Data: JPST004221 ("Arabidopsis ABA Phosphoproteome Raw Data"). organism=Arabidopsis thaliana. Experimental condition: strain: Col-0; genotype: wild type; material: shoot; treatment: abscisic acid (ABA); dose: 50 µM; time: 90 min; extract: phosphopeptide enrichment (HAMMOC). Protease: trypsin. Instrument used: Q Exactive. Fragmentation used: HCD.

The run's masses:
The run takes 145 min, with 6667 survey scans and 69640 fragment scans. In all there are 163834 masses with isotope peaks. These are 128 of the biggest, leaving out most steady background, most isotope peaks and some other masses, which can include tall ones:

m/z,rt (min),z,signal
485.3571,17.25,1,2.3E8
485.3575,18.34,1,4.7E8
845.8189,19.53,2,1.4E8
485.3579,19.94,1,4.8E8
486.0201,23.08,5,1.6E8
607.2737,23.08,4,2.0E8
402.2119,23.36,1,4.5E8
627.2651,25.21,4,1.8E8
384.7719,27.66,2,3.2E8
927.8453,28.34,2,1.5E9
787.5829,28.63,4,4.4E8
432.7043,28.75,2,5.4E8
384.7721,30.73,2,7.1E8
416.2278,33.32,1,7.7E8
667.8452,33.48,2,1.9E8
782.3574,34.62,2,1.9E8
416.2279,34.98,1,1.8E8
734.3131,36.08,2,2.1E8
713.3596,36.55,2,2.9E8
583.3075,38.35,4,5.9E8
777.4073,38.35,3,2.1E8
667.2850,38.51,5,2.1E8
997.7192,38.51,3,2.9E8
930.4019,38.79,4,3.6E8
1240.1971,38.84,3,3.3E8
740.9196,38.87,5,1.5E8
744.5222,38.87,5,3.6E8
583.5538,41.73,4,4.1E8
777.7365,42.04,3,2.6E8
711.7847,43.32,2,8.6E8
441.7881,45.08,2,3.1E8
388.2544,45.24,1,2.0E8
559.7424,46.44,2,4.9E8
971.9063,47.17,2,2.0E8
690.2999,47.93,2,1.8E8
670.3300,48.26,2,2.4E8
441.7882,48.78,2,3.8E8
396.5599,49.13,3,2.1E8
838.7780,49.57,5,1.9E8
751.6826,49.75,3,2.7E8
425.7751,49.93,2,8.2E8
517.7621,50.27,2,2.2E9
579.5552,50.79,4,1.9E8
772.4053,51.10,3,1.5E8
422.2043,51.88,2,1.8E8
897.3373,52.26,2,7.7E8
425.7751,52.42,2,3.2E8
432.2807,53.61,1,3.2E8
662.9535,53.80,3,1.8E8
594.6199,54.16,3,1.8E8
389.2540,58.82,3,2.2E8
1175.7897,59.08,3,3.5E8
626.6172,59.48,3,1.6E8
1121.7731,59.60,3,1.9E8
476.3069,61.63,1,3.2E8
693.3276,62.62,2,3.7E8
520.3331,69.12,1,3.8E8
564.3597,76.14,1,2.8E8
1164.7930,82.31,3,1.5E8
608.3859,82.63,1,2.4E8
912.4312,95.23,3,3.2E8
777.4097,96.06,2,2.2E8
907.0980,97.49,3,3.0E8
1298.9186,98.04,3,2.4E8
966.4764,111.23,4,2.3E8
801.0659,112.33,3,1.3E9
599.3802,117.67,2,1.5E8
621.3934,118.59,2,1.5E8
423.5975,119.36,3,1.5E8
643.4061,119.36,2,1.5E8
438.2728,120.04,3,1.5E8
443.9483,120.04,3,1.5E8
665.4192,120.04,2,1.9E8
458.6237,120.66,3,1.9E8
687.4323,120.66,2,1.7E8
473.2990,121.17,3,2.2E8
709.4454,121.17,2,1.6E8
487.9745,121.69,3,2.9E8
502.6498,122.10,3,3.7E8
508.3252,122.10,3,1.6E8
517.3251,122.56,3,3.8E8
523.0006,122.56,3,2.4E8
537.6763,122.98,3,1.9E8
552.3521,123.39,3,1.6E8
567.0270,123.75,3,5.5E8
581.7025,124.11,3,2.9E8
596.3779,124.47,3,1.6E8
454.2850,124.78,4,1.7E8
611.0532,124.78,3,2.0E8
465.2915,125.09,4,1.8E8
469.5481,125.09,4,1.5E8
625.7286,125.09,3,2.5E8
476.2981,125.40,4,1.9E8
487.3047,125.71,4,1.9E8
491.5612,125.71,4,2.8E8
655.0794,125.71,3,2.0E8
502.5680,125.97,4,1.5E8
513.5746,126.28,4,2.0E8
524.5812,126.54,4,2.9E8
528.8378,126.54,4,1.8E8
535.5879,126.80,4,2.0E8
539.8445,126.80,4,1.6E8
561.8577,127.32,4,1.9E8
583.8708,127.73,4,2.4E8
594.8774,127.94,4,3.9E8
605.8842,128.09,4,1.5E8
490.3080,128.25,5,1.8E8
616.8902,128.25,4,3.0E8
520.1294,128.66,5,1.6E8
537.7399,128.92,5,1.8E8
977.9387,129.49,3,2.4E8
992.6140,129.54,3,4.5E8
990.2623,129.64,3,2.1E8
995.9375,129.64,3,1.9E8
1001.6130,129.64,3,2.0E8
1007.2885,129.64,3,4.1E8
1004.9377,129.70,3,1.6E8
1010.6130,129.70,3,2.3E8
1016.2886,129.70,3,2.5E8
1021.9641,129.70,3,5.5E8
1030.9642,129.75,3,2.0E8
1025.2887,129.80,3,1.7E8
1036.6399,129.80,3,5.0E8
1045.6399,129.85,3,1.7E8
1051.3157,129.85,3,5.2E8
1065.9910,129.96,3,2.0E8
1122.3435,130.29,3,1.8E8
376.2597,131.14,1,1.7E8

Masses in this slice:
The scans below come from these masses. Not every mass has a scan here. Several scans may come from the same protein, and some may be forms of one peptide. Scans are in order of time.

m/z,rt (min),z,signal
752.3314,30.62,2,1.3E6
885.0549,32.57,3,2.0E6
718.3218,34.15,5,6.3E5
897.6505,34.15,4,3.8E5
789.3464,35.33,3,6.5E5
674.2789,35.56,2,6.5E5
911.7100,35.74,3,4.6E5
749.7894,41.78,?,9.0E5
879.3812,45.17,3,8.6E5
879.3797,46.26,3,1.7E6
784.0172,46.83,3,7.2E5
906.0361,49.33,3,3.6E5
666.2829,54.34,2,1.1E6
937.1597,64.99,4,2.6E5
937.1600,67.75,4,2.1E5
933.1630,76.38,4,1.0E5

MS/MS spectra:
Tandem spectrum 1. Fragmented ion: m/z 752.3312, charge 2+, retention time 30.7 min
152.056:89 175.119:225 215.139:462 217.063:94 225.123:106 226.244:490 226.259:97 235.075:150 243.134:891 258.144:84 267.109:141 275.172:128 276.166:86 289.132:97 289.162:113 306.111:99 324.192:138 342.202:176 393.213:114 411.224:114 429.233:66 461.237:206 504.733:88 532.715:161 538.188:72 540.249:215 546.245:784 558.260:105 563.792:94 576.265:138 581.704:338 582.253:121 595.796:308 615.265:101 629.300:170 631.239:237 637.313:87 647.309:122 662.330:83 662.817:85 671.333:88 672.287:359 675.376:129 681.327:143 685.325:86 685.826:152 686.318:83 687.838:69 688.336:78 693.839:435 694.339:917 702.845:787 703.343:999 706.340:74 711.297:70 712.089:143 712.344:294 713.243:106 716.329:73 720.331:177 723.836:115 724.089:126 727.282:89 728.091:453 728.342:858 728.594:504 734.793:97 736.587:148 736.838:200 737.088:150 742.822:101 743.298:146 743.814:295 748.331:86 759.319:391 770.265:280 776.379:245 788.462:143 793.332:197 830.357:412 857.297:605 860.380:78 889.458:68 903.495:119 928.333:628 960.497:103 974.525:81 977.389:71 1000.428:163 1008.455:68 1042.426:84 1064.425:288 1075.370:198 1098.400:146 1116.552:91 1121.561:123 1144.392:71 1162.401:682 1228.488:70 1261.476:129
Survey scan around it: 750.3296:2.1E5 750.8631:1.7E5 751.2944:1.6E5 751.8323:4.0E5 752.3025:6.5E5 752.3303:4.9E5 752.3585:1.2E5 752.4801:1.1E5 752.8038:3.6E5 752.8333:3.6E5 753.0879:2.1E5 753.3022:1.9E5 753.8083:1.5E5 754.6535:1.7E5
Proposed sequence: NTS(ph)M(ox)ADLGSEVKR
How sure: 0.80
Close rivals: NT(ph)SM(ox)ADLGSEVKR (prob. 0.10)
Same sequence; the site is what is uncertain.
Protein: E3 ubiquitin-protein ligase RHF2A (RHF2A, Q9ZT42)
Interpreted peaks (top candidate): {"175.12": "y1", "595.80": "y11-H3PO4 2+", "675.38": "y6", "703.34": "precursor-H3PO4 2+", "720.33": "precursor-CH4SO 2+", "743.81": "precursor-NH3 2+", "788.46": "y7", "903.50": "y8", "974.53": "y9", "1121.56": "y10"}
Probable second peptide in the scan: KC(cam)S(ph)SAISLDGEQK/2 at m/z 751.83, with y2 275.17, b2 289.13, y4 461.24, y5 576.27, b6 727.28, y7 776.38, y8 889.46, y9 960.50, b9 1042.43, b11 1228.49

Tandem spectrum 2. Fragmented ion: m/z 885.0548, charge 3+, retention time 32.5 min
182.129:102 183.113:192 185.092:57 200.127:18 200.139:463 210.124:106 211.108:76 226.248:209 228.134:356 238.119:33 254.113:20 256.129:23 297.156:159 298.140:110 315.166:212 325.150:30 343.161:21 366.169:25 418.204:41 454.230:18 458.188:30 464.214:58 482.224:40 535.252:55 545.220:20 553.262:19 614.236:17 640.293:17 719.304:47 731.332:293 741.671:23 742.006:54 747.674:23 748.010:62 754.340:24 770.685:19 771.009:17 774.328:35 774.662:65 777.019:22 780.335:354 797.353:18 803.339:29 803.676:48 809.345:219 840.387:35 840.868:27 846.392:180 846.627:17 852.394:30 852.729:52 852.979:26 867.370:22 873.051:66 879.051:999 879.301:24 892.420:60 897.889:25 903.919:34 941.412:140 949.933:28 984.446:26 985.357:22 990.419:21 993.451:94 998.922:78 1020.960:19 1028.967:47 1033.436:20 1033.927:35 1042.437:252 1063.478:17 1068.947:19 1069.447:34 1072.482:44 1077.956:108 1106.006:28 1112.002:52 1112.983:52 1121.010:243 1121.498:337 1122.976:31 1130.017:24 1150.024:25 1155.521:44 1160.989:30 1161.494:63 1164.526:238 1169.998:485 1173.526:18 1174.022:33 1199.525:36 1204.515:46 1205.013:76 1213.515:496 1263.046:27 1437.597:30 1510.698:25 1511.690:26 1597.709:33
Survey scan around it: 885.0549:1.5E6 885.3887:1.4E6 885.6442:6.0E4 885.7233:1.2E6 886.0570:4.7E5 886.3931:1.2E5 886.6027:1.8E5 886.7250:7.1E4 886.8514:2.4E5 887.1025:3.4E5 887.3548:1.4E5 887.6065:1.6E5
Proposed sequence: QVSPSASDSNSRPLNQSS(ph)PSEQDR
How sure: 0.70
Close rivals: QVSPSASDSNSRPLNQS(ph)SPSEQDR (prob. 0.25)
Same sequence; the site is what is uncertain.
Protein: E3 ubiquitin-protein ligase RHF2A (RHF2A, Q9ZT42)
Interpreted peaks (top candidate): {"185.09": "int(SP)", "200.14": "a2", "210.12": "b2-H2O", "211.11": "b2-NH3", "228.13": "b2", "238.12": "int(PSA-H2O)", "256.13": "int(PSA)", "297.16": "b3-H2O", "298.14": "b3-NH3", "315.17": "b3", "343.16": "int(SPSA)", "366.17": "y6 2+", "418.20": "y3", "458.19": "int(PSASD)", "482.22": "b5-NH3", "545.22": "int(PSASDS)", "553.26": "b6-NH3", "614.24": "y10 2+", "640.29": "b7-NH3", "719.30": "y12 2+", "731.33": "y6", "754.34": "b8-H2O", "780.34": "y21 3+", "797.35": "y13 2+", "809.35": "y22 3+", "840.87": "y14 2+", "852.39": "precursor-H3PO4 3+", "852.73": "precursor-H3PO4 3+ iso1", "879.05": "precursor-H2O 3+", "892.42": "y16-H3PO4 2+", "897.89": "y15 2+", "941.41": "y16 2+", "949.93": "y17-H3PO4 2+", "985.36": "y8", "993.45": "y18-H3PO4 2+", "998.92": "y17 2+", "1028.97": "y19-H3PO4 2+", "1033.44": "y18-H2O 2+", "1033.93": "y18-NH3 2+", "1042.44": "y18 2+", "1068.95": "y19-H2O 2+", "1069.45": "y19-NH3 2+", "1072.48": "y20-H3PO4 2+", "1077.96": "y19 2+", "1121.01": "y21-H3PO4 2+", "1160.99": "y21-H2O 2+", "1161.49": "y21-NH3 2+", "1164.53": "y22-H3PO4 2+", "1170.00": "y21 2+", "1199.53": "b12-NH3", "1204.52": "y22-H2O 2+", "1205.01": "y22-H2O 2+ iso1", "1213.52": "y22 2+", "1263.05": "y23 2+", "1437.60": "y12"}

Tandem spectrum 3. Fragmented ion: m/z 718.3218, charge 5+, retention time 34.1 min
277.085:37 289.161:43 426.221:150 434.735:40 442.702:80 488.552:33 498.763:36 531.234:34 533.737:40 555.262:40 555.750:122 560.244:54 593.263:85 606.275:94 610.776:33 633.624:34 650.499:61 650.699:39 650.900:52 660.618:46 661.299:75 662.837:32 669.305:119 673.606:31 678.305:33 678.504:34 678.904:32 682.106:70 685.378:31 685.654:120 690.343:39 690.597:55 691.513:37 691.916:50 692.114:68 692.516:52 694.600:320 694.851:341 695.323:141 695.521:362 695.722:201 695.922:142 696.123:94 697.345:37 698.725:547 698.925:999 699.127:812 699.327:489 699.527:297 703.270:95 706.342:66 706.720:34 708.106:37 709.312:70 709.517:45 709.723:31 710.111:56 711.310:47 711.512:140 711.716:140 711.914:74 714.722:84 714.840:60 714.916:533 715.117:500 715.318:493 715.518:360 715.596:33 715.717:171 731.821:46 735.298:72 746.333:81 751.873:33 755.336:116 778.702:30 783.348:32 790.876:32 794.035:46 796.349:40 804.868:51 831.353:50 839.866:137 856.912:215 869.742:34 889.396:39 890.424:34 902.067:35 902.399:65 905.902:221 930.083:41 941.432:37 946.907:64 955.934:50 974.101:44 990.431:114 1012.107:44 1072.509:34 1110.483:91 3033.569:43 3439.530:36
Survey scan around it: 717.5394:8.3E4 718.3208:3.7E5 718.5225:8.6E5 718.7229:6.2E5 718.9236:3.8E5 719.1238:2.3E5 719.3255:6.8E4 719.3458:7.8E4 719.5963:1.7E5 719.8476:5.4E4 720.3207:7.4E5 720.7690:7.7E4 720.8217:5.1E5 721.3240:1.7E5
Proposed sequence: LETRENS(ph)RPSTASVSDVSENHTPETNNEHNR
How sure: 0.55
Close rivals: LET(ph)RENSRPSTASVSDVSENHTPETNNEHNR (prob. 0.35)
Same sequence; the site is what is uncertain.
Protein: E3 ubiquitin-protein ligase RHF2A (RHF2A, Q9ZT42)
Interpreted peaks (top candidate): {"289.16": "y2", "426.22": "y3", "442.70": "y7 2+", "531.23": "y13 3+", "533.74": "b8 2+", "555.26": "y4", "555.75": "y9 2+", "560.24": "y14 3+", "593.26": "y15 3+", "606.28": "y10 2+", "660.62": "y17 3+", "662.84": "b12-H3PO4 2+", "669.31": "y5", "698.73": "precursor-H3PO4 5+", "698.93": "precursor-H3PO4 5+ iso1", "699.13": "precursor-H3PO4 5+ iso2", "699.33": "precursor-H3PO4 5+ iso3", "706.34": "b13-H3PO4 2+", "709.31": "b19 3+", "714.72": "precursor-H2O 5+", "714.92": "precursor-NH3 5+", "715.12": "precursor-NH3 5+ iso1", "715.32": "precursor-NH3 5+ iso2", "715.52": "precursor-NH3 5+ iso3", "731.82": "y12 2+", "746.33": "y20 3+", "755.34": "b13 2+", "783.35": "y6", "796.35": "y13 2+", "804.87": "b14 2+", "831.35": "y14-NH3 2+", "839.87": "y14 2+", "856.91": "b16-H3PO4 2+", "889.40": "y15 2+", "902.07": "b24 3+", "902.40": "b24 3+ iso1", "905.90": "b16 2+", "946.91": "y16 2+", "990.43": "y17 2+", "1110.48": "y9"}

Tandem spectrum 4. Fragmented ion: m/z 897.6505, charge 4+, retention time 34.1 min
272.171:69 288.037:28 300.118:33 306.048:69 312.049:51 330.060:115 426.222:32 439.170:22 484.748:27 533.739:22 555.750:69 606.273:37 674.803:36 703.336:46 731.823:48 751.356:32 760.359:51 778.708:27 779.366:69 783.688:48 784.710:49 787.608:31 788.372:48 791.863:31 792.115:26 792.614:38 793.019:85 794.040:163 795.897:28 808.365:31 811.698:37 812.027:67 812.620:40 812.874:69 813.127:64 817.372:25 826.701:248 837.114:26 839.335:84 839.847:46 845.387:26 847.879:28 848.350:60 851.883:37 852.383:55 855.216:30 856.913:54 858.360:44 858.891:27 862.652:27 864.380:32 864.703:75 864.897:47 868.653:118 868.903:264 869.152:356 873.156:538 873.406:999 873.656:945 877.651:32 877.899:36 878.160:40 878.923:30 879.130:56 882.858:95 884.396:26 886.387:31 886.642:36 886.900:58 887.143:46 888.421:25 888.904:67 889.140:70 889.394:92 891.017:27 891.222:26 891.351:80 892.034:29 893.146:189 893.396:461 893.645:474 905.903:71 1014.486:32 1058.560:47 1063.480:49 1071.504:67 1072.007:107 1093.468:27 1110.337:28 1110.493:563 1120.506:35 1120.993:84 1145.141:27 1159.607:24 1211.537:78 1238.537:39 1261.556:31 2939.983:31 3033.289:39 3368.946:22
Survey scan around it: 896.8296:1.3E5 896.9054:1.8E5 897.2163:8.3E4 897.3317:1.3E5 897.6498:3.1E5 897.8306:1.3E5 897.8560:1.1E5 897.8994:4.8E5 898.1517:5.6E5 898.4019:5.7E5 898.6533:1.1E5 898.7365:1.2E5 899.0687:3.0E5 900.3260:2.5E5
Proposed sequence: LETRENS(ph)RPSTASVSDVSENHTPETNNEHNR
How sure: 0.45
Close rivals: LET(ph)RENSRPSTASVSDVSENHTPETNNEHNR (prob. 0.40)
Same sequence; the site is what is uncertain.
Protein: E3 ubiquitin-protein ligase RHF2A (RHF2A, Q9ZT42)
Interpreted peaks (top candidate): {"426.22": "y3", "484.75": "b8-H3PO4 2+", "533.74": "b8 2+", "555.75": "y9 2+", "606.27": "y10 2+", "674.80": "y11 2+", "731.82": "y12 2+", "793.02": "b21 3+", "826.70": "b22 3+", "837.11": "y29 4+", "856.91": "b16-H3PO4 2+", "873.16": "precursor-H3PO4 4+", "873.41": "precursor-H3PO4 4+ iso1", "873.66": "precursor-H3PO4 4+ iso2", "884.40": "y7", "889.39": "y15 2+", "893.15": "precursor-H2O 4+", "893.40": "precursor-H2O 4+ iso1", "893.65": "precursor-H2O 4+ iso2", "905.90": "b16 2+", "1014.49": "b19-H3PO4 2+", "1063.48": "b19 2+", "1071.50": "b20-H3PO4 2+", "1072.01": "b20-H3PO4 2+ iso1", "1093.47": "y9-NH3", "1110.49": "y9", "1120.51": "b20 2+", "1211.54": "y10", "1261.56": "y23 2+", "3033.29": "b27"}

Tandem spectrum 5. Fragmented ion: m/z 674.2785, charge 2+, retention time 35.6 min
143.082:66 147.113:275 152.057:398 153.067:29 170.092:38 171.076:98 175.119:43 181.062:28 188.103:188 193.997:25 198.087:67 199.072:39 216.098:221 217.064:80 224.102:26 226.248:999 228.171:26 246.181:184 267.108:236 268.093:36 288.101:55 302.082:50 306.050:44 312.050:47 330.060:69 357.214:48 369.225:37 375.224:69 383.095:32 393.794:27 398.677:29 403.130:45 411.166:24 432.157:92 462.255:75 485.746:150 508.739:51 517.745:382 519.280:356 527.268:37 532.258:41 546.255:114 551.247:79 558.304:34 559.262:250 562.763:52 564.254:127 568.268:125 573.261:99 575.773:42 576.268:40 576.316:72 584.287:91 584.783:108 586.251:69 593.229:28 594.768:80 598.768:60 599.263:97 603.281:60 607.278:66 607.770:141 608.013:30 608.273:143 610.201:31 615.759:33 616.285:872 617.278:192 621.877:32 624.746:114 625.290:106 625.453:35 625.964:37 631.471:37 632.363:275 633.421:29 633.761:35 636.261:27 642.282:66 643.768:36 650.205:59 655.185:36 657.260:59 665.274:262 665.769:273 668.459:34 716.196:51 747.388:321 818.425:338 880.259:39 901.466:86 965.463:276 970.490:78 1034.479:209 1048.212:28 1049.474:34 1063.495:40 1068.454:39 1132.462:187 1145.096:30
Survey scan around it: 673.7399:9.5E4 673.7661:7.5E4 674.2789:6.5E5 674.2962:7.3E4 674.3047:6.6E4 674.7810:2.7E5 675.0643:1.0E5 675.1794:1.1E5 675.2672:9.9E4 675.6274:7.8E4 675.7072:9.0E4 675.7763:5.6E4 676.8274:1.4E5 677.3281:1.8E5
Proposed sequence: NTS(ph)M(ox)ADLGSEVK
How sure: 0.99
Protein: E3 ubiquitin-protein ligase RHF2A (RHF2A, Q9ZT42)
Interpreted peaks: {"147.11": "y1", "188.10": "a2", "198.09": "b2-H2O", "199.07": "b2-NH3", "216.10": "b2", "228.17": "y2-H2O", "246.18": "y2", "357.21": "y3-H2O", "375.22": "y3", "383.10": "b3", "432.16": "b4-H3PO4", "462.26": "y4", "517.75": "y10-H3PO4 2+", "519.28": "y5", "568.27": "y11-H3PO4 2+", "625.29": "precursor-H3PO4 2+", "632.36": "y6", "642.28": "precursor-CH4SO 2+", "665.27": "precursor-H2O 2+", "665.77": "precursor-NH3 2+", "716.20": "b6", "747.39": "y7", "818.43": "y8", "901.47": "y9-CH4SO", "965.46": "y9", "1034.48": "y10-H3PO4", "1068.45": "y10-CH4SO", "1132.46": "y10"}

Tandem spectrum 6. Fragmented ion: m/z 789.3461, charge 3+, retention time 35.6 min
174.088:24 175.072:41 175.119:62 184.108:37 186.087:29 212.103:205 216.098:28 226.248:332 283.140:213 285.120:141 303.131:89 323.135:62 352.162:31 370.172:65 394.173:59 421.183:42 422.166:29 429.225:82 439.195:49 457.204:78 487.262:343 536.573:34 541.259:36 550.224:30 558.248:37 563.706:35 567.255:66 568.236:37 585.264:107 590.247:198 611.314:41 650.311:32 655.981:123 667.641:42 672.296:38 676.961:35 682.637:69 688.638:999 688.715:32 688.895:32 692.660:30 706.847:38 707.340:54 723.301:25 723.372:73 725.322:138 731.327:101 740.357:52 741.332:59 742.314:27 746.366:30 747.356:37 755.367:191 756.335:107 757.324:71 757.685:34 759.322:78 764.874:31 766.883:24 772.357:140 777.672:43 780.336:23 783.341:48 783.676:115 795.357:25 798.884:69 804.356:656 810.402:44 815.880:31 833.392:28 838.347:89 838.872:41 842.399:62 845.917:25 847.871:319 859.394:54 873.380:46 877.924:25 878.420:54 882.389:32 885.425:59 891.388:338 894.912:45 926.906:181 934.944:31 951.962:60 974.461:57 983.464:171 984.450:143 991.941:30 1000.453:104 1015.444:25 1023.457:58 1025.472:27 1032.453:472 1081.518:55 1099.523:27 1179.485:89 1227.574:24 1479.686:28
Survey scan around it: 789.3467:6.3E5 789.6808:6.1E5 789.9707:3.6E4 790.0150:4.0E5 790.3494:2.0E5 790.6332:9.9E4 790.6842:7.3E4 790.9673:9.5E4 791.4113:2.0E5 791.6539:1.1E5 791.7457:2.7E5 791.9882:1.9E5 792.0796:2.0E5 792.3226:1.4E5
Proposed sequence: SSQPNASSPPPHPPM(ox)PSS(ph)PSQR
How sure: 0.80
Close rivals: SSQPNASSPPPHPPM(ox)PS(ph)SPSQR (prob. 0.15)
Same sequence; the site is what is uncertain.
Protein: E3 ubiquitin-protein ligase RHF2A (RHF2A, Q9ZT42)
Interpreted peaks (top candidate): {"175.07": "b2", "175.12": "y1", "184.11": "int(PN-CO)", "186.09": "int(NA)", "212.10": "int(PN)", "216.10": "int(SQ)", "283.14": "int(PNA)", "285.12": "b3-H2O", "303.13": "b3", "370.17": "int(PNAS)", "429.23": "int(PPPH)", "457.20": "int(PNASS)", "487.26": "y4", "541.26": "y10-H3PO4 2+", "558.25": "y10-CH4SO 2+", "567.26": "b6-H2O", "568.24": "b6-NH3", "585.26": "b6", "590.25": "y10 2+", "672.30": "b7", "688.64": "y19 3+", "706.85": "y13-H3PO4 2+", "731.33": "a8", "755.37": "y14-H3PO4 2+", "756.34": "b15-NH3 2+", "759.32": "b8", "772.36": "y14-CH4SO 2+", "783.34": "precursor-H2O 3+", "783.68": "precursor-NH3 3+", "795.36": "y14-H2O 2+", "798.88": "y15-H3PO4 2+", "804.36": "y14 2+", "838.35": "y7", "838.87": "y15-H2O 2+", "842.40": "y16-H3PO4 2+", "847.87": "y15 2+", "859.39": "y16-CH4SO 2+", "877.92": "y17-H3PO4 2+", "882.39": "y16-H2O 2+", "891.39": "y16 2+", "894.91": "y17-CH4SO 2+", "926.91": "y17 2+", "934.94": "y18-H3PO4 2+", "983.46": "y19-H3PO4 2+", "984.45": "y9-H3PO4", "1000.45": "y19-CH4SO 2+", "1023.46": "y19-H2O 2+", "1032.45": "y19 2+", "1081.52": "y10-H3PO4", "1179.49": "y10"}

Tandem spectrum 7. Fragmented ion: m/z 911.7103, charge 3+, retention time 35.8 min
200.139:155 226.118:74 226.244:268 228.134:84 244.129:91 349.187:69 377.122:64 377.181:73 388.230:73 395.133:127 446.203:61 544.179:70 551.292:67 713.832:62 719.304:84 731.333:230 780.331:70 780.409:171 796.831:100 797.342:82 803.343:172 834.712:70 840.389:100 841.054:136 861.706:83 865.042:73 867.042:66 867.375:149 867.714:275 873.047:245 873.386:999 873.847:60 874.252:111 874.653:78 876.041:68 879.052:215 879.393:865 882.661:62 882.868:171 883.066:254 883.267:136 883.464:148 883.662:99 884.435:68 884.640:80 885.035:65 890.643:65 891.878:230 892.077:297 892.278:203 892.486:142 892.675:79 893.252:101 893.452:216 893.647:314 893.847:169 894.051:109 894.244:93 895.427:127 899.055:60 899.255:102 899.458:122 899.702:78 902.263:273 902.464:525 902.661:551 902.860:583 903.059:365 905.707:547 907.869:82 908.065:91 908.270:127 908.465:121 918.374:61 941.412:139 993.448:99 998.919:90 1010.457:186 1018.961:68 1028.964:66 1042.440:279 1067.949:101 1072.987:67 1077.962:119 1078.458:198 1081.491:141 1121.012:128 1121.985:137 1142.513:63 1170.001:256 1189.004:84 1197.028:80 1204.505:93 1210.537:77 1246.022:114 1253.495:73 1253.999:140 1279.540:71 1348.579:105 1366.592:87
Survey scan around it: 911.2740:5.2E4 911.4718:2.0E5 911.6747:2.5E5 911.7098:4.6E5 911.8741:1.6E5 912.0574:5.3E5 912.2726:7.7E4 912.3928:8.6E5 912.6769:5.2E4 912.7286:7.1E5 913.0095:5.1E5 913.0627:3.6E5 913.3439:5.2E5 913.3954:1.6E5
Proposed sequence: QVS(ph)PSASDSNSRPLNQSS(ph)PSEQDR
How sure: 0.55
Close rivals: QVS(ph)PSASDSNSRPLNQS(ph)SPSEQDR (prob. 0.25)
Same sequence; the site is what is uncertain.
Protein: E3 ubiquitin-protein ligase RHF2A (RHF2A, Q9ZT42)
Interpreted peaks (top candidate): {"200.14": "a2", "228.13": "b2", "377.12": "b3-H2O", "395.13": "b3", "719.30": "y12 2+", "731.33": "y6", "780.33": "y21 3+", "879.05": "precursor-H3PO4 3+", "905.71": "precursor-H2O 3+", "941.41": "y16 2+", "993.45": "y18-H3PO4 2+", "998.92": "y17 2+", "1028.96": "y19-H3PO4 2+", "1042.44": "y18 2+", "1077.96": "y19 2+", "1078.46": "y19 2+ iso1", "1121.01": "y21-H3PO4 2+", "1170.00": "y21 2+", "1204.51": "y22-H3PO4 2+", "1253.50": "y22 2+", "1254.00": "y22 2+ iso1"}

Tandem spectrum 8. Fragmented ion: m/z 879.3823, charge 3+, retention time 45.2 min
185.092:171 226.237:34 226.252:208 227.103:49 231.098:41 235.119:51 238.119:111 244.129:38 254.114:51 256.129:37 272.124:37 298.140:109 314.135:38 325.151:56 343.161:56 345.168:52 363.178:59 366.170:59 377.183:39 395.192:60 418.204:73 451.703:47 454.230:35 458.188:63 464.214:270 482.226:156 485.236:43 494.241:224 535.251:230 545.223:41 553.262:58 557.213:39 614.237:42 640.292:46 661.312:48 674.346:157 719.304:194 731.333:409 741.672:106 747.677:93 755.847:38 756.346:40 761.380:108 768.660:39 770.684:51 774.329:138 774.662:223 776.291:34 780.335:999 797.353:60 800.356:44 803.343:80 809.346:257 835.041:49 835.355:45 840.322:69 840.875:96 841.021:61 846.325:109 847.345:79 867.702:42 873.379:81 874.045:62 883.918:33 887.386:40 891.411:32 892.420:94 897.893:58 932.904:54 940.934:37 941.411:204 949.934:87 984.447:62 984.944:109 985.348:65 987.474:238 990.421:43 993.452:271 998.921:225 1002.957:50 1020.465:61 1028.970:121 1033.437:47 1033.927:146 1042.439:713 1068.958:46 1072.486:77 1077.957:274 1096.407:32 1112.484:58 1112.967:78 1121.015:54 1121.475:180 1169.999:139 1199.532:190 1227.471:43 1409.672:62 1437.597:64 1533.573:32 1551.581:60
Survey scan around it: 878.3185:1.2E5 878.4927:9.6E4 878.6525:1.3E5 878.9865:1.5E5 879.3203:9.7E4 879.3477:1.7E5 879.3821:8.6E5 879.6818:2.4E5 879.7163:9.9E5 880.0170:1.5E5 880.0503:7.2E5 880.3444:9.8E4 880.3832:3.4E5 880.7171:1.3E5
Proposed sequence: (pyro)-QVSPSASDSNSRPLNQSS(ph)PSEQDR
How sure: 0.95
Protein: E3 ubiquitin-protein ligase RHF2A (RHF2A, Q9ZT42)
Interpreted peaks: {"185.09": "int(SP)", "238.12": "int(PSA-H2O)", "254.11": "int(SPS-H2O)", "256.13": "int(PSA)", "272.12": "int(SPS)", "298.14": "b3", "314.14": "int(PSE)", "343.16": "int(SPSA)", "366.17": "y6 2+", "377.18": "b4-H2O", "395.19": "b4", "418.20": "y3", "454.23": "a5", "458.19": "int(PSASD)", "464.21": "b5-H2O", "482.23": "b5", "535.25": "b6-H2O", "545.22": "int(PSASDS)", "553.26": "b6", "557.21": "y9 2+", "614.24": "y10 2+", "640.29": "b7", "719.30": "y12 2+", "731.33": "y6", "780.34": "y21 3+", "797.35": "y13 2+", "800.36": "y7-H3PO4", "809.35": "y22 3+", "840.88": "y14 2+", "873.38": "precursor-H2O 3+", "887.39": "y8-H3PO4", "892.42": "y16-H3PO4 2+", "897.89": "y15 2+", "932.90": "y16-NH3 2+", "941.41": "y16 2+", "949.93": "y17-H3PO4 2+", "990.42": "y17-NH3 2+", "993.45": "y18-H3PO4 2+", "998.92": "y17 2+", "1028.97": "y19-H3PO4 2+", "1033.44": "y18-H2O 2+", "1033.93": "y18-NH3 2+", "1042.44": "y18 2+", "1068.96": "y19-H2O 2+", "1072.49": "y20-H3PO4 2+", "1077.96": "y19 2+", "1096.41": "y9-NH3", "1112.97": "y20-NH3 2+", "1121.02": "y21-H3PO4 2+", "1121.48": "y20 2+", "1170.00": "y21 2+", "1199.53": "b12", "1227.47": "y10", "1409.67": "b14", "1437.60": "y12"}

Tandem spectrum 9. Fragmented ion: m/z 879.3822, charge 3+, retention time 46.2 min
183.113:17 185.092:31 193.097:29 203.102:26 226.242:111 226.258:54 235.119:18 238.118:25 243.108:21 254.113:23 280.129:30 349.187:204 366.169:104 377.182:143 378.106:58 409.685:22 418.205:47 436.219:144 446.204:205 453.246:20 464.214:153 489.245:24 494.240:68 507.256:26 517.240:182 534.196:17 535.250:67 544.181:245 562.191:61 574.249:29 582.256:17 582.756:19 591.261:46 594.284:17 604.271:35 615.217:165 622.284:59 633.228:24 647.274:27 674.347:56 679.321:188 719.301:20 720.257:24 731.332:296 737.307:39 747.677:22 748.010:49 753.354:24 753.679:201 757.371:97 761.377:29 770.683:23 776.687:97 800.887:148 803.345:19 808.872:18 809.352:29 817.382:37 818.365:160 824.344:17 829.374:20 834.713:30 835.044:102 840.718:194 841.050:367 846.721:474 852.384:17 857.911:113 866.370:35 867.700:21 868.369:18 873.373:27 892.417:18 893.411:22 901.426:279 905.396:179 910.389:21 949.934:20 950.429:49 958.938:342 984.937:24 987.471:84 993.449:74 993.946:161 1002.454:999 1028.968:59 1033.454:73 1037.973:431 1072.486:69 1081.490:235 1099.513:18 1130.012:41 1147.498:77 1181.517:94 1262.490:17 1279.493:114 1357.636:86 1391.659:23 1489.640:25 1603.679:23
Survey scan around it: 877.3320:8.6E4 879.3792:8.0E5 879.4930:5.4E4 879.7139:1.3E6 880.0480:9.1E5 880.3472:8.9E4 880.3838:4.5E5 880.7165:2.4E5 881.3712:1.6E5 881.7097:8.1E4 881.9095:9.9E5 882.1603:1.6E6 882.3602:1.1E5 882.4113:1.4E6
The same precursor as scan 8. A modification may sit on another residue here, which would move the fragments between the two sites. The peaks in common include scan 8's y3, y6 and y6 2+.
Proposed sequence: (pyro)-QVS(ph)PSASDSNSRPLNQSSPSEQDR
How sure: 0.99
Protein: E3 ubiquitin-protein ligase RHF2A (RHF2A, Q9ZT42)
Interpreted peaks: {"183.11": "a2", "185.09": "int(PS)", "193.10": "b2-H2O", "243.11": "int(NQ)", "280.13": "b3-H3PO4", "366.17": "y6 2+", "377.18": "b4-H3PO4", "378.11": "b3", "409.69": "y7 2+", "418.21": "y3", "453.25": "int(PLNQ)", "464.21": "b5-H3PO4", "534.20": "a5", "535.25": "b6-H3PO4", "544.18": "b5-H2O", "562.19": "b5", "574.25": "y10 2+", "591.26": "b12-H3PO4 2+", "615.22": "b6-H2O", "622.28": "b7-H3PO4", "633.23": "b6", "679.32": "y12 2+", "720.26": "b7", "731.33": "y6", "737.31": "b8-H3PO4", "753.35": "b15-H3PO4 2+", "753.68": "y21 3+", "757.37": "y13 2+", "800.89": "y14 2+", "817.38": "b16-H3PO4 2+", "818.37": "y7", "824.34": "b9-H3PO4", "846.72": "precursor-H3PO4 3+", "857.91": "y15 2+", "866.37": "b16 2+", "873.37": "precursor-H2O 3+", "892.42": "y16-H2O 2+", "901.43": "y16 2+", "905.40": "y8", "949.93": "y17-H2O 2+", "950.43": "y17-NH3 2+", "958.94": "y17 2+", "993.45": "y18-H2O 2+", "993.95": "y18-NH3 2+", "1002.45": "y18 2+", "1028.97": "y19-H2O 2+", "1033.45": "y9", "1037.97": "y19 2+", "1072.49": "y20-H2O 2+", "1081.49": "y20 2+", "1130.01": "y21 2+", "1147.50": "y10", "1181.52": "b12-H3PO4", "1279.49": "b12", "1357.64": "y12", "1391.66": "b14-H3PO4", "1489.64": "b14", "1603.68": "b15"}

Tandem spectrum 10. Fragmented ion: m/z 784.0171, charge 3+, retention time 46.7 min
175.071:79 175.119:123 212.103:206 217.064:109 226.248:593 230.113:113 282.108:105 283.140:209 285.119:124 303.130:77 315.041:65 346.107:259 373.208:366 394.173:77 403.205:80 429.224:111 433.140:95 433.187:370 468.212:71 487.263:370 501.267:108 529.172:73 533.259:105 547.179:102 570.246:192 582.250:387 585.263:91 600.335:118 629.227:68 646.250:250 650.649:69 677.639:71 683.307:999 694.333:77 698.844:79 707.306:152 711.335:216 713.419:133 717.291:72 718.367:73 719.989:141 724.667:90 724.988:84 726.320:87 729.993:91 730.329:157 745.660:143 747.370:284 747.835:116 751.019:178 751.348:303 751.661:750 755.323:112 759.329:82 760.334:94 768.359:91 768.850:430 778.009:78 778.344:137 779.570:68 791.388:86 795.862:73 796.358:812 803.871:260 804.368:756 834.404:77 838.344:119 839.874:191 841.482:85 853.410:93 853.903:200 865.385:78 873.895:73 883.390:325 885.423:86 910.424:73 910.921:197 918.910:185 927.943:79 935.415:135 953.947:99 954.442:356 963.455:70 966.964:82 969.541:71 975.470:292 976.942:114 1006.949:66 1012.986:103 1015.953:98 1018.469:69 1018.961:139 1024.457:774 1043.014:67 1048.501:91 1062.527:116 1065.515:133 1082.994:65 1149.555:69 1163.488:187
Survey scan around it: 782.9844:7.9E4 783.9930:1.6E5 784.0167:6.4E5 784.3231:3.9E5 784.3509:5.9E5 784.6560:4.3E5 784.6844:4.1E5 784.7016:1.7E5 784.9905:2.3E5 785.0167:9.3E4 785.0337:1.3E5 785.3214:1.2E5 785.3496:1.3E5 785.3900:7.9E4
Proposed sequence: SSQPNASSPPPHPPMPSS(ph)PSQR
How sure: 0.65
Close rivals: SSQPNASSPPPHPPMPS(ph)SPSQR (prob. 0.35)
Same sequence; the site is what is uncertain.
Protein: E3 ubiquitin-protein ligase RHF2A (RHF2A, Q9ZT42)
Interpreted peaks (top candidate): {"175.07": "b2", "175.12": "y1", "283.14": "int(PNA)", "285.12": "b3-H2O", "303.13": "b3", "429.22": "int(PPPH)", "487.26": "y4", "533.26": "y10-H3PO4 2+", "582.25": "y10 2+", "585.26": "b6", "683.31": "y19 3+", "698.84": "y13-H3PO4 2+", "747.37": "y14-H3PO4 2+", "747.84": "y13 2+", "759.33": "b8", "778.01": "precursor-H2O 3+", "778.34": "precursor-NH3 3+", "796.36": "y14 2+", "834.40": "y16-H3PO4 2+", "838.34": "y7", "839.87": "y15 2+", "883.39": "y16 2+", "918.91": "y17 2+", "935.42": "b10-H2O", "975.47": "y19-H3PO4 2+", "1015.95": "y19-NH3 2+", "1024.46": "y19 2+", "1065.52": "y10-H3PO4", "1163.49": "y10"}

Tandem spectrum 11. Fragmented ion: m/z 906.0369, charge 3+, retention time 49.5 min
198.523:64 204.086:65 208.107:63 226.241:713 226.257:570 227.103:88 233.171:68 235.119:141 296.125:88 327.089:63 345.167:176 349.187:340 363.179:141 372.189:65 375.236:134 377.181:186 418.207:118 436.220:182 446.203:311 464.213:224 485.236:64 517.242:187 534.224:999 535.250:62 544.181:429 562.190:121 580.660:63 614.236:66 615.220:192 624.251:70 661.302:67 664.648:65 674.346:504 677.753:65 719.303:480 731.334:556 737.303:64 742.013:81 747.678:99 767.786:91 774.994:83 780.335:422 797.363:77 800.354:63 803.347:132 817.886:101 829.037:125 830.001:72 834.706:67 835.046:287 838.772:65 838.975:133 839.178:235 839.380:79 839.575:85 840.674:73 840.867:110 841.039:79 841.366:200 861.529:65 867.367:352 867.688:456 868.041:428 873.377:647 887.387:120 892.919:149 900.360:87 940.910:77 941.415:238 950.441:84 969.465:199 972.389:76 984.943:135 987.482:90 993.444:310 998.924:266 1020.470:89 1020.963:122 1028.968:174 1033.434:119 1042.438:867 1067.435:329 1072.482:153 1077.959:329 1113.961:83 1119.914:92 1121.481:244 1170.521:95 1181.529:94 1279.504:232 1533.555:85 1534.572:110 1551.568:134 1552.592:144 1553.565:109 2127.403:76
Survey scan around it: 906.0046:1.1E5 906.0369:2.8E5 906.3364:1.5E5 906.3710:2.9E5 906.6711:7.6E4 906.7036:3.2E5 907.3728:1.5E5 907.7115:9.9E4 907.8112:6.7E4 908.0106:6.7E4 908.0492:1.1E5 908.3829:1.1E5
Compared with scan 8, the neutral mass is about 79.96 Da heavier. Recurring here: scan 8's y13 2+, y14 2+, y16 2+, y17 2+, y18 2+, y19 2+, y20 2+ and y21 3+. Moved by the same mass: scan 8's b5 to 562.19, b12 to 1279.50.
Proposed sequence: (pyro)-QVS(ph)PSASDSNSRPLNQSS(ph)PSEQDR
How sure: 0.90
Close rivals: (pyro)-QVS(ph)PSASDSNSRPLNQS(ph)SPSEQDR (prob. 0.10)
Same sequence; the site is what is uncertain.
Protein: E3 ubiquitin-protein ligase RHF2A (RHF2A, Q9ZT42)
Interpreted peaks (top candidate): {"377.18": "b4-H3PO4", "418.21": "y3", "464.21": "b5-H3PO4", "535.25": "b6-H3PO4", "544.18": "b5-H2O", "562.19": "b5", "614.24": "y10 2+", "615.22": "b6-H2O", "719.30": "y12 2+", "731.33": "y6", "737.30": "b8-H3PO4", "780.34": "y21 3+", "797.36": "y13 2+", "800.35": "y7-H3PO4", "840.87": "y14 2+", "841.37": "y14 2+ iso1", "873.38": "precursor-H3PO4 3+", "887.39": "y8-H3PO4", "900.36": "precursor-NH3 3+", "941.42": "y16 2+", "993.44": "y18-H3PO4 2+", "998.92": "y17 2+", "1028.97": "y19-H3PO4 2+", "1033.43": "y18-H2O 2+", "1042.44": "y18 2+", "1072.48": "y20-H3PO4 2+", "1077.96": "y19 2+", "1121.48": "y20 2+", "1181.53": "b12-H3PO4", "1279.50": "b12"}

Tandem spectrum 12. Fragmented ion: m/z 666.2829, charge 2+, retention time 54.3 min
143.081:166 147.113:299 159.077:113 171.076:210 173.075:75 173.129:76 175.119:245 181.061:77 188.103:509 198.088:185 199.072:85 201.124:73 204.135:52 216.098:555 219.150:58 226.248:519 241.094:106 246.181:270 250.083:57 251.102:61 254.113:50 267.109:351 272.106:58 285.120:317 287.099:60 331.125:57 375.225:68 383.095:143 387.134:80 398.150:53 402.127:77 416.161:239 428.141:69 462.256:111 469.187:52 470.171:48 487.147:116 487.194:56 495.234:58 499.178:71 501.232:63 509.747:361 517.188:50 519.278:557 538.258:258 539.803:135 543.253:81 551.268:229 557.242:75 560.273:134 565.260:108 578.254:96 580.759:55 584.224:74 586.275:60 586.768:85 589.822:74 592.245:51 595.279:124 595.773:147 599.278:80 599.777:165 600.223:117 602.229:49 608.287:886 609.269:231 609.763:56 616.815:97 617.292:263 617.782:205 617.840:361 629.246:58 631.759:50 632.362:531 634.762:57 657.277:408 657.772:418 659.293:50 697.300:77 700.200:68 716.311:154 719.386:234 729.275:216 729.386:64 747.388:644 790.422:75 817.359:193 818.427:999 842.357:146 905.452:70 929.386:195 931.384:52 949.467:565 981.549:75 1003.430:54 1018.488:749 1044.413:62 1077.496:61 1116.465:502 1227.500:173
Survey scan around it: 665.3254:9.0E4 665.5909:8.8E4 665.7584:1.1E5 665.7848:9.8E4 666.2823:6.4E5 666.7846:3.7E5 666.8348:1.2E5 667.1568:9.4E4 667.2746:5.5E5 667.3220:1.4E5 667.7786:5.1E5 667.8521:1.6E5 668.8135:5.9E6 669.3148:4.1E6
Against scan 5, the neutral mass is about 15.99 Da lighter. Recurring here: scan 5's y1, y2, y3, y4, y5, y6, y7 and y8. Moved by the same mass: that scan's b6 to 700.20, y9 to 949.47, y10 to 1116.47.
Proposed sequence: NTS(ph)MADLGSEVK
How sure: 0.99
Protein: E3 ubiquitin-protein ligase RHF2A (RHF2A, Q9ZT42)
Interpreted peaks: {"147.11": "y1", "188.10": "a2", "198.09": "b2-H2O", "199.07": "b2-NH3", "216.10": "b2", "246.18": "y2", "285.12": "b3-H3PO4", "375.23": "y3", "383.10": "b3", "416.16": "b4-H3PO4", "462.26": "y4", "487.19": "b5-H3PO4", "509.75": "y10-H3PO4 2+", "519.28": "y5", "560.27": "y11-H3PO4 2+", "602.23": "b6-H3PO4", "617.29": "precursor-H3PO4 2+", "632.36": "y6", "657.28": "precursor-H2O 2+", "657.77": "precursor-NH3 2+", "700.20": "b6", "729.39": "y7-H2O", "747.39": "y7", "818.43": "y8", "949.47": "y9", "1018.49": "y10-H3PO4", "1116.47": "y10"}

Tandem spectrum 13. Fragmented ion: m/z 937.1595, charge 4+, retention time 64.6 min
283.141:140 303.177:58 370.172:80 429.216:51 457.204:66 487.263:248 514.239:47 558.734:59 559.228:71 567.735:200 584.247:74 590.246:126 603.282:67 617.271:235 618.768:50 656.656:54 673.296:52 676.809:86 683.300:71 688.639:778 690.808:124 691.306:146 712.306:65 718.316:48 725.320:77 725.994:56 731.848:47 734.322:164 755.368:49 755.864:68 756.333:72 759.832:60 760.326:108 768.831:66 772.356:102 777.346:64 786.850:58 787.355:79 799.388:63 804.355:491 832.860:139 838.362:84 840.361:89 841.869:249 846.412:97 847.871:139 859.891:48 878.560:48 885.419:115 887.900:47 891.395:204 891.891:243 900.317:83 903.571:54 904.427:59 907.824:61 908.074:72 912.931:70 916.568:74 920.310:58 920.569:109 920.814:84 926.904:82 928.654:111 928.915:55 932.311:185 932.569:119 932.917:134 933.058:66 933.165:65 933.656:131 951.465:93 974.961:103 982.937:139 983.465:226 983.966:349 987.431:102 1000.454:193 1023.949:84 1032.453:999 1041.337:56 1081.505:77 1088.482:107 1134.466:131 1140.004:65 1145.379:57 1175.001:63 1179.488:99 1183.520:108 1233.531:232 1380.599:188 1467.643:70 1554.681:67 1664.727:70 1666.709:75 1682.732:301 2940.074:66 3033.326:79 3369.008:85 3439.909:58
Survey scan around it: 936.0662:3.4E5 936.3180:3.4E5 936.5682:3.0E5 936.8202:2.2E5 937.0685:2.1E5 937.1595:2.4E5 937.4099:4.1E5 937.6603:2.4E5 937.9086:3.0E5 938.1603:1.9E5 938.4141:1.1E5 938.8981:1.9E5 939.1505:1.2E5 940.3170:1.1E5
Proposed sequence: SSSQGHQQFM(ox)VFSSQPNASSPPPHPPM(ox)PSS(ph)PSQR
How sure: 0.70
Close rivals: SSSQGHQQFM(ox)VFSSQPNASSPPPHPPM(ox)PS(ph)SPSQR (prob. 0.25)
Same sequence; the site is what is uncertain.
Protein: E3 ubiquitin-protein ligase RHF2A (RHF2A, Q9ZT42)
Interpreted peaks (top candidate): {"283.14": "int(PNA)", "303.18": "y2", "370.17": "int(PNAS)", "457.20": "int(PNASS)", "487.26": "y4", "558.73": "b10-H2O 2+", "559.23": "b10-NH3 2+", "567.74": "b10 2+", "584.25": "b6", "590.25": "y10 2+", "617.27": "b11 2+", "688.64": "y19 3+", "690.81": "b12 2+", "691.31": "b12 2+ iso1", "712.31": "b7", "725.32": "b13-H2O 2+", "734.32": "b13 2+", "755.37": "y14-H3PO4 2+", "755.86": "y14-H3PO4 2+ iso1", "760.33": "y21 3+", "768.83": "b14-H2O 2+", "772.36": "y14-CH4SO 2+", "804.36": "y14 2+", "832.86": "b15-H2O 2+", "838.36": "y23 3+", "840.36": "b8", "841.87": "b15 2+", "847.87": "y15 2+", "891.40": "y16 2+", "891.89": "y16 2+ iso1", "926.90": "y17 2+", "932.92": "precursor-NH3 4+", "933.17": "precursor-NH3 4+ iso1", "982.94": "b18 2+", "983.47": "y19-H3PO4 2+", "983.97": "y19-H3PO4 2+ iso1", "987.43": "b9", "1000.45": "y19-CH4SO 2+", "1023.95": "y19-NH3 2+", "1032.45": "y19 2+", "1081.51": "y10-H3PO4", "1134.47": "b10", "1140.00": "y21 2+", "1175.00": "y22-NH3 2+", "1179.49": "y10", "1183.52": "y22 2+", "1233.53": "b11", "1380.60": "b12", "1467.64": "b13", "1554.68": "b14", "1664.73": "b15-H2O", "1682.73": "b15"}

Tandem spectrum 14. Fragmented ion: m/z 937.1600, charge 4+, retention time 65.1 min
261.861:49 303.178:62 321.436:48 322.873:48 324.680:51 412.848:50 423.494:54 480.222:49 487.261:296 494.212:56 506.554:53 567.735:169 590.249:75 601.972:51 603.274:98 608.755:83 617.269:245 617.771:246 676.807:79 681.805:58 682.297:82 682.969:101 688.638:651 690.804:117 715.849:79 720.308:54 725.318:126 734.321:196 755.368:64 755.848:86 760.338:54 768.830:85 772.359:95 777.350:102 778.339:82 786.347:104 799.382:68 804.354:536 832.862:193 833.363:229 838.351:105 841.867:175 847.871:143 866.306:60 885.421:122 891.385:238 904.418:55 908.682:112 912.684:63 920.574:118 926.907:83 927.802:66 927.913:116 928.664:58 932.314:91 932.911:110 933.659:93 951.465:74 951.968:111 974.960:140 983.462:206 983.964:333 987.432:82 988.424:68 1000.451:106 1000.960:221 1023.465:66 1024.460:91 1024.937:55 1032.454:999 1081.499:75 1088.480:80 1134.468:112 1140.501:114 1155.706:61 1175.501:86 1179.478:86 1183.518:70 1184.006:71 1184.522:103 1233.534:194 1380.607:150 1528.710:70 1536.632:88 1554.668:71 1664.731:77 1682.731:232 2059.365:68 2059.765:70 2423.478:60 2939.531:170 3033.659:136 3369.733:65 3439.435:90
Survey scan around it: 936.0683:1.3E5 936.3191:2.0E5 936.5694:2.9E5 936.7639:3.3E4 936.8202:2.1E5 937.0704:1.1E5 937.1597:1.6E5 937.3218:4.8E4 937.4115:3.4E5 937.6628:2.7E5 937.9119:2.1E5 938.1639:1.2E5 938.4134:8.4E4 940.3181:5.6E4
Proposed sequence: SSSQGHQQFM(ox)VFSSQPNASSPPPHPPM(ox)PSS(ph)PSQR
How sure: 0.70
Close rivals: SSSQGHQQFM(ox)VFSSQPNASSPPPHPPM(ox)PS(ph)SPSQR (prob. 0.20)
Same sequence; the site is what is uncertain.
Protein: E3 ubiquitin-protein ligase RHF2A (RHF2A, Q9ZT42)
Interpreted peaks (top candidate): {"303.18": "y2", "487.26": "y4", "494.21": "b9 2+", "567.74": "b10 2+", "590.25": "y10 2+", "608.76": "b11-NH3 2+", "617.27": "b11 2+", "617.77": "b11 2+ iso1", "681.81": "b12-H2O 2+", "682.30": "b12-NH3 2+", "688.64": "y19 3+", "690.80": "b12 2+", "725.32": "b13-H2O 2+", "734.32": "b13 2+", "755.37": "y14-H3PO4 2+", "760.34": "y21 3+", "768.83": "b14-H2O 2+", "772.36": "y14-CH4SO 2+", "804.35": "y14 2+", "832.86": "b15-H2O 2+", "833.36": "b15-H2O 2+ iso1", "838.35": "y7", "841.87": "b15 2+", "847.87": "y15 2+", "891.39": "y16 2+", "926.91": "y17 2+", "932.91": "precursor-NH3 4+", "983.46": "y19-H3PO4 2+", "983.96": "y19-H3PO4 2+ iso1", "987.43": "b9", "1000.45": "y19-CH4SO 2+", "1000.96": "y19-CH4SO 2+ iso1", "1032.45": "y19 2+", "1081.50": "y10-H3PO4", "1134.47": "b10", "1179.48": "y10", "1183.52": "y22 2+", "1233.53": "b11", "1380.61": "b12", "1554.67": "b14", "1664.73": "b15-H2O", "1682.73": "b15"}

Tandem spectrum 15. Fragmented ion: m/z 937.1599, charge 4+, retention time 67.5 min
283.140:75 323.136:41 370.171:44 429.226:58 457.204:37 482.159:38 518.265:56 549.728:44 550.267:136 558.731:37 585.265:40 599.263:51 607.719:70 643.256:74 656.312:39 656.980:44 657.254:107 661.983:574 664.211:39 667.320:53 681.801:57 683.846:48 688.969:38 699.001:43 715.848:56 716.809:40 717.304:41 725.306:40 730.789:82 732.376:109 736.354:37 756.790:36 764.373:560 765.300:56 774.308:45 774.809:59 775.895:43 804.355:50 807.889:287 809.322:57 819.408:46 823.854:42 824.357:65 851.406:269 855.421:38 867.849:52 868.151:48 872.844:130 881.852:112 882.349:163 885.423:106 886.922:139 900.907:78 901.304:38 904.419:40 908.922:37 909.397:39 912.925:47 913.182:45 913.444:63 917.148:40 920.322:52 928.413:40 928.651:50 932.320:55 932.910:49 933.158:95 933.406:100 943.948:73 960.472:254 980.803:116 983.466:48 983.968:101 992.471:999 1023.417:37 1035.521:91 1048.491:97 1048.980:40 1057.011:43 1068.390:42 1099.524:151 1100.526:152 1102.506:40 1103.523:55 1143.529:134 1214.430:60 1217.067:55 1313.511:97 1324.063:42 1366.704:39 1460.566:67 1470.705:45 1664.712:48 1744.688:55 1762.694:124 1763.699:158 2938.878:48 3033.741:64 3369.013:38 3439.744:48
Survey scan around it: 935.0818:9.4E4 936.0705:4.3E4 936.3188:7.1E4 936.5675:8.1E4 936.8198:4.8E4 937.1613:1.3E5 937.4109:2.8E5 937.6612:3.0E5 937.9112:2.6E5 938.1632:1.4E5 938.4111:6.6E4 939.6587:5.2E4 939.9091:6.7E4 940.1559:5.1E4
Proposed sequence: SS(ph)SQGHQQFM(ox)VFSSQPNASSPPPHPPM(ox)PSSPSQR
How sure: 0.35
Close rivals: SSS(ph)QGHQQFM(ox)VFSSQPNASSPPPHPPM(ox)PSSPSQR (prob. 0.30); S(ph)SSQGHQQFM(ox)VFSSQPNASSPPPHPPM(ox)PSSPSQR (prob. 0.25)
Same sequence; the site is what is uncertain.
Protein: E3 ubiquitin-protein ligase RHF2A (RHF2A, Q9ZT42)
Interpreted peaks (top candidate): {"283.14": "int(PNA)", "370.17": "int(PNAS)", "429.23": "int(PPPH)", "457.20": "int(PNASS)", "518.27": "y10-CH4SO 2+", "550.27": "y10 2+", "558.73": "b10-H3PO4 2+", "607.72": "b10 2+", "657.25": "b11 2+", "661.98": "y19 3+", "664.21": "b6", "667.32": "y12 2+", "681.80": "b12-H3PO4 2+", "683.85": "y13-CH4SO 2+", "715.85": "y13 2+", "725.31": "b13-H3PO4 2+", "730.79": "b12 2+", "732.38": "y14-CH4SO 2+", "764.37": "y14 2+", "765.30": "b13-H2O 2+", "774.31": "b13 2+", "774.81": "b13 2+ iso1", "775.90": "y15-CH4SO 2+", "807.89": "y15 2+", "819.41": "y16-CH4SO 2+", "851.41": "y16 2+", "872.84": "b15-H2O 2+", "881.85": "b15 2+", "882.35": "b15 2+ iso1", "886.92": "y17 2+", "920.32": "b8", "932.91": "precursor-NH3 4+", "933.16": "precursor-NH3 4+ iso1", "933.41": "precursor-NH3 4+ iso2", "943.95": "y18 2+", "960.47": "y19-CH4SO 2+", "983.47": "y19-H2O 2+", "983.97": "y19-NH3 2+", "992.47": "y19 2+", "1035.52": "y10-CH4SO", "1099.52": "y10", "1100.53": "y10 iso1", "1143.53": "y22 2+", "1214.43": "b10", "1217.07": "y23 2+", "1313.51": "b11", "1324.06": "b24 2+", "1460.57": "b12", "1664.71": "b15-H3PO4", "1744.69": "b15-H2O", "1762.69": "b15", "1763.70": "b15 iso1"}

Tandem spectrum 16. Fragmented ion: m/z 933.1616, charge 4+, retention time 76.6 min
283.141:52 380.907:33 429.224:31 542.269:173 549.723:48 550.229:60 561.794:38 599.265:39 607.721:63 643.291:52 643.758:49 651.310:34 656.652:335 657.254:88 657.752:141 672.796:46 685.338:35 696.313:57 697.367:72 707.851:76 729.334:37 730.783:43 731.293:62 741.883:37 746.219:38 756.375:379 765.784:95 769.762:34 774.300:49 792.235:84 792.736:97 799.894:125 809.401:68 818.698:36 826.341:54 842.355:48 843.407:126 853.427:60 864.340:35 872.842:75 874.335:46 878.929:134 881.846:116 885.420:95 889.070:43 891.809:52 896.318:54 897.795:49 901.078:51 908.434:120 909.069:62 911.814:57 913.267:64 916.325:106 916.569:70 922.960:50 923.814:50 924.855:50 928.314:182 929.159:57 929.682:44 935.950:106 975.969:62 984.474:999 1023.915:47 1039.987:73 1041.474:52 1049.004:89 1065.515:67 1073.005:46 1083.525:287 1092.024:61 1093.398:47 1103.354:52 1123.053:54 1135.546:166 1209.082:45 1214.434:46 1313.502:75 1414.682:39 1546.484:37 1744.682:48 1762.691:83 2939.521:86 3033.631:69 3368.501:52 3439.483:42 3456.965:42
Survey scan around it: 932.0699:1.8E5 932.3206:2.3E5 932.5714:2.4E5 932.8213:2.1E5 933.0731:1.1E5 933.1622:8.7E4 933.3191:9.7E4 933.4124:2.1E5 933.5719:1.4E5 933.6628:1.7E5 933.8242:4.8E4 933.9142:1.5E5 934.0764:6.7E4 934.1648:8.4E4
Proposed sequence: SS(ph)SQGHQQFM(ox)VFSSQPNASSPPPHPPMPSSPSQR
How sure: 0.30
Close rivals: S(ph)SSQGHQQFM(ox)VFSSQPNASSPPPHPPMPSSPSQR (prob. 0.30); SSS(ph)QGHQQFM(ox)VFSSQPNASSPPPHPPMPSSPSQR (prob. 0.30)
Same sequence; the site is what is uncertain.
Protein: E3 ubiquitin-protein ligase RHF2A (RHF2A, Q9ZT42)
Interpreted peaks (top candidate): {"283.14": "int(PNA)", "429.22": "int(PPPH)", "542.27": "y10 2+", "607.72": "b10 2+", "656.65": "y19 3+", "657.25": "b11 2+", "657.75": "b11 2+ iso1", "707.85": "y13 2+", "730.78": "b12 2+", "756.38": "y14 2+", "765.78": "b13-NH3 2+", "774.30": "b13 2+", "799.89": "y15 2+", "843.41": "y16 2+", "872.84": "b15-H2O 2+", "878.93": "y17 2+", "881.85": "b15 2+", "935.95": "y18 2+", "975.97": "y19-NH3 2+", "984.47": "y19 2+", "1039.99": "y20-NH3 2+", "1065.52": "y10-H2O", "1083.53": "y10", "1092.02": "y21 2+", "1135.55": "y22 2+", "1209.08": "y23 2+", "1214.43": "b10", "1313.50": "b11", "1414.68": "y13", "1744.68": "b15-H2O", "1762.69": "b15"}

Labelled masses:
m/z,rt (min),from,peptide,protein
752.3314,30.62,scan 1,NTS(ph)M(ox)ADLGSEVKR (site uncertain),RHF2A
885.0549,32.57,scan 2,QVSPSASDSNSRPLNQSS(ph)PSEQDR (site uncertain),RHF2A
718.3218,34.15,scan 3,LETRENS(ph)RPSTASVSDVSENHTPETNNEHNR (site uncertain),RHF2A
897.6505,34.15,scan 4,LETRENS(ph)RPSTASVSDVSENHTPETNNEHNR (site uncertain),RHF2A
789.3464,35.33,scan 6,SSQPNASSPPPHPPM(ox)PSS(ph)PSQR (site uncertain),RHF2A
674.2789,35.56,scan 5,NTS(ph)M(ox)ADLGSEVK,RHF2A
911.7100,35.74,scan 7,QVS(ph)PSASDSNSRPLNQSS(ph)PSEQDR (site uncertain),RHF2A
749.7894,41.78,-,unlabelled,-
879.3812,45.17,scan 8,(pyro)-QVSPSASDSNSRPLNQSS(ph)PSEQDR,RHF2A
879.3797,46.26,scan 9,(pyro)-QVS(ph)PSASDSNSRPLNQSSPSEQDR,RHF2A
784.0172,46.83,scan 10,SSQPNASSPPPHPPMPSS(ph)PSQR (site uncertain),RHF2A
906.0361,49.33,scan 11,(pyro)-QVS(ph)PSASDSNSRPLNQSS(ph)PSEQDR (site uncertain),RHF2A
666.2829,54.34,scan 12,NTS(ph)MADLGSEVK,RHF2A
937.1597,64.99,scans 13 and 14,SSSQGHQQFM(ox)VFSSQPNASSPPPHPPM(ox)PSS(ph)PSQR (site uncertain),RHF2A
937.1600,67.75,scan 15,SS(ph)SQGHQQFM(ox)VFSSQPNASSPPPHPPM(ox)PSSPSQR (site uncertain),RHF2A
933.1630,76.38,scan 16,SS(ph)SQGHQQFM(ox)VFSSQPNASSPPPHPPMPSSPSQR (site uncertain),RHF2A

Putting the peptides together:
- Scans 1, 2, 3, 4, 5, 6, 7, 8, 9, 10, 11, 12, 13, 14, 15 and 16: 6 peptides of E3 ubiquitin-protein ligase RHF2A (RHF2A, Q9ZT42). These scans cover residues 160-193, 226-249, 292-304 and 320-350 of its 375 residues.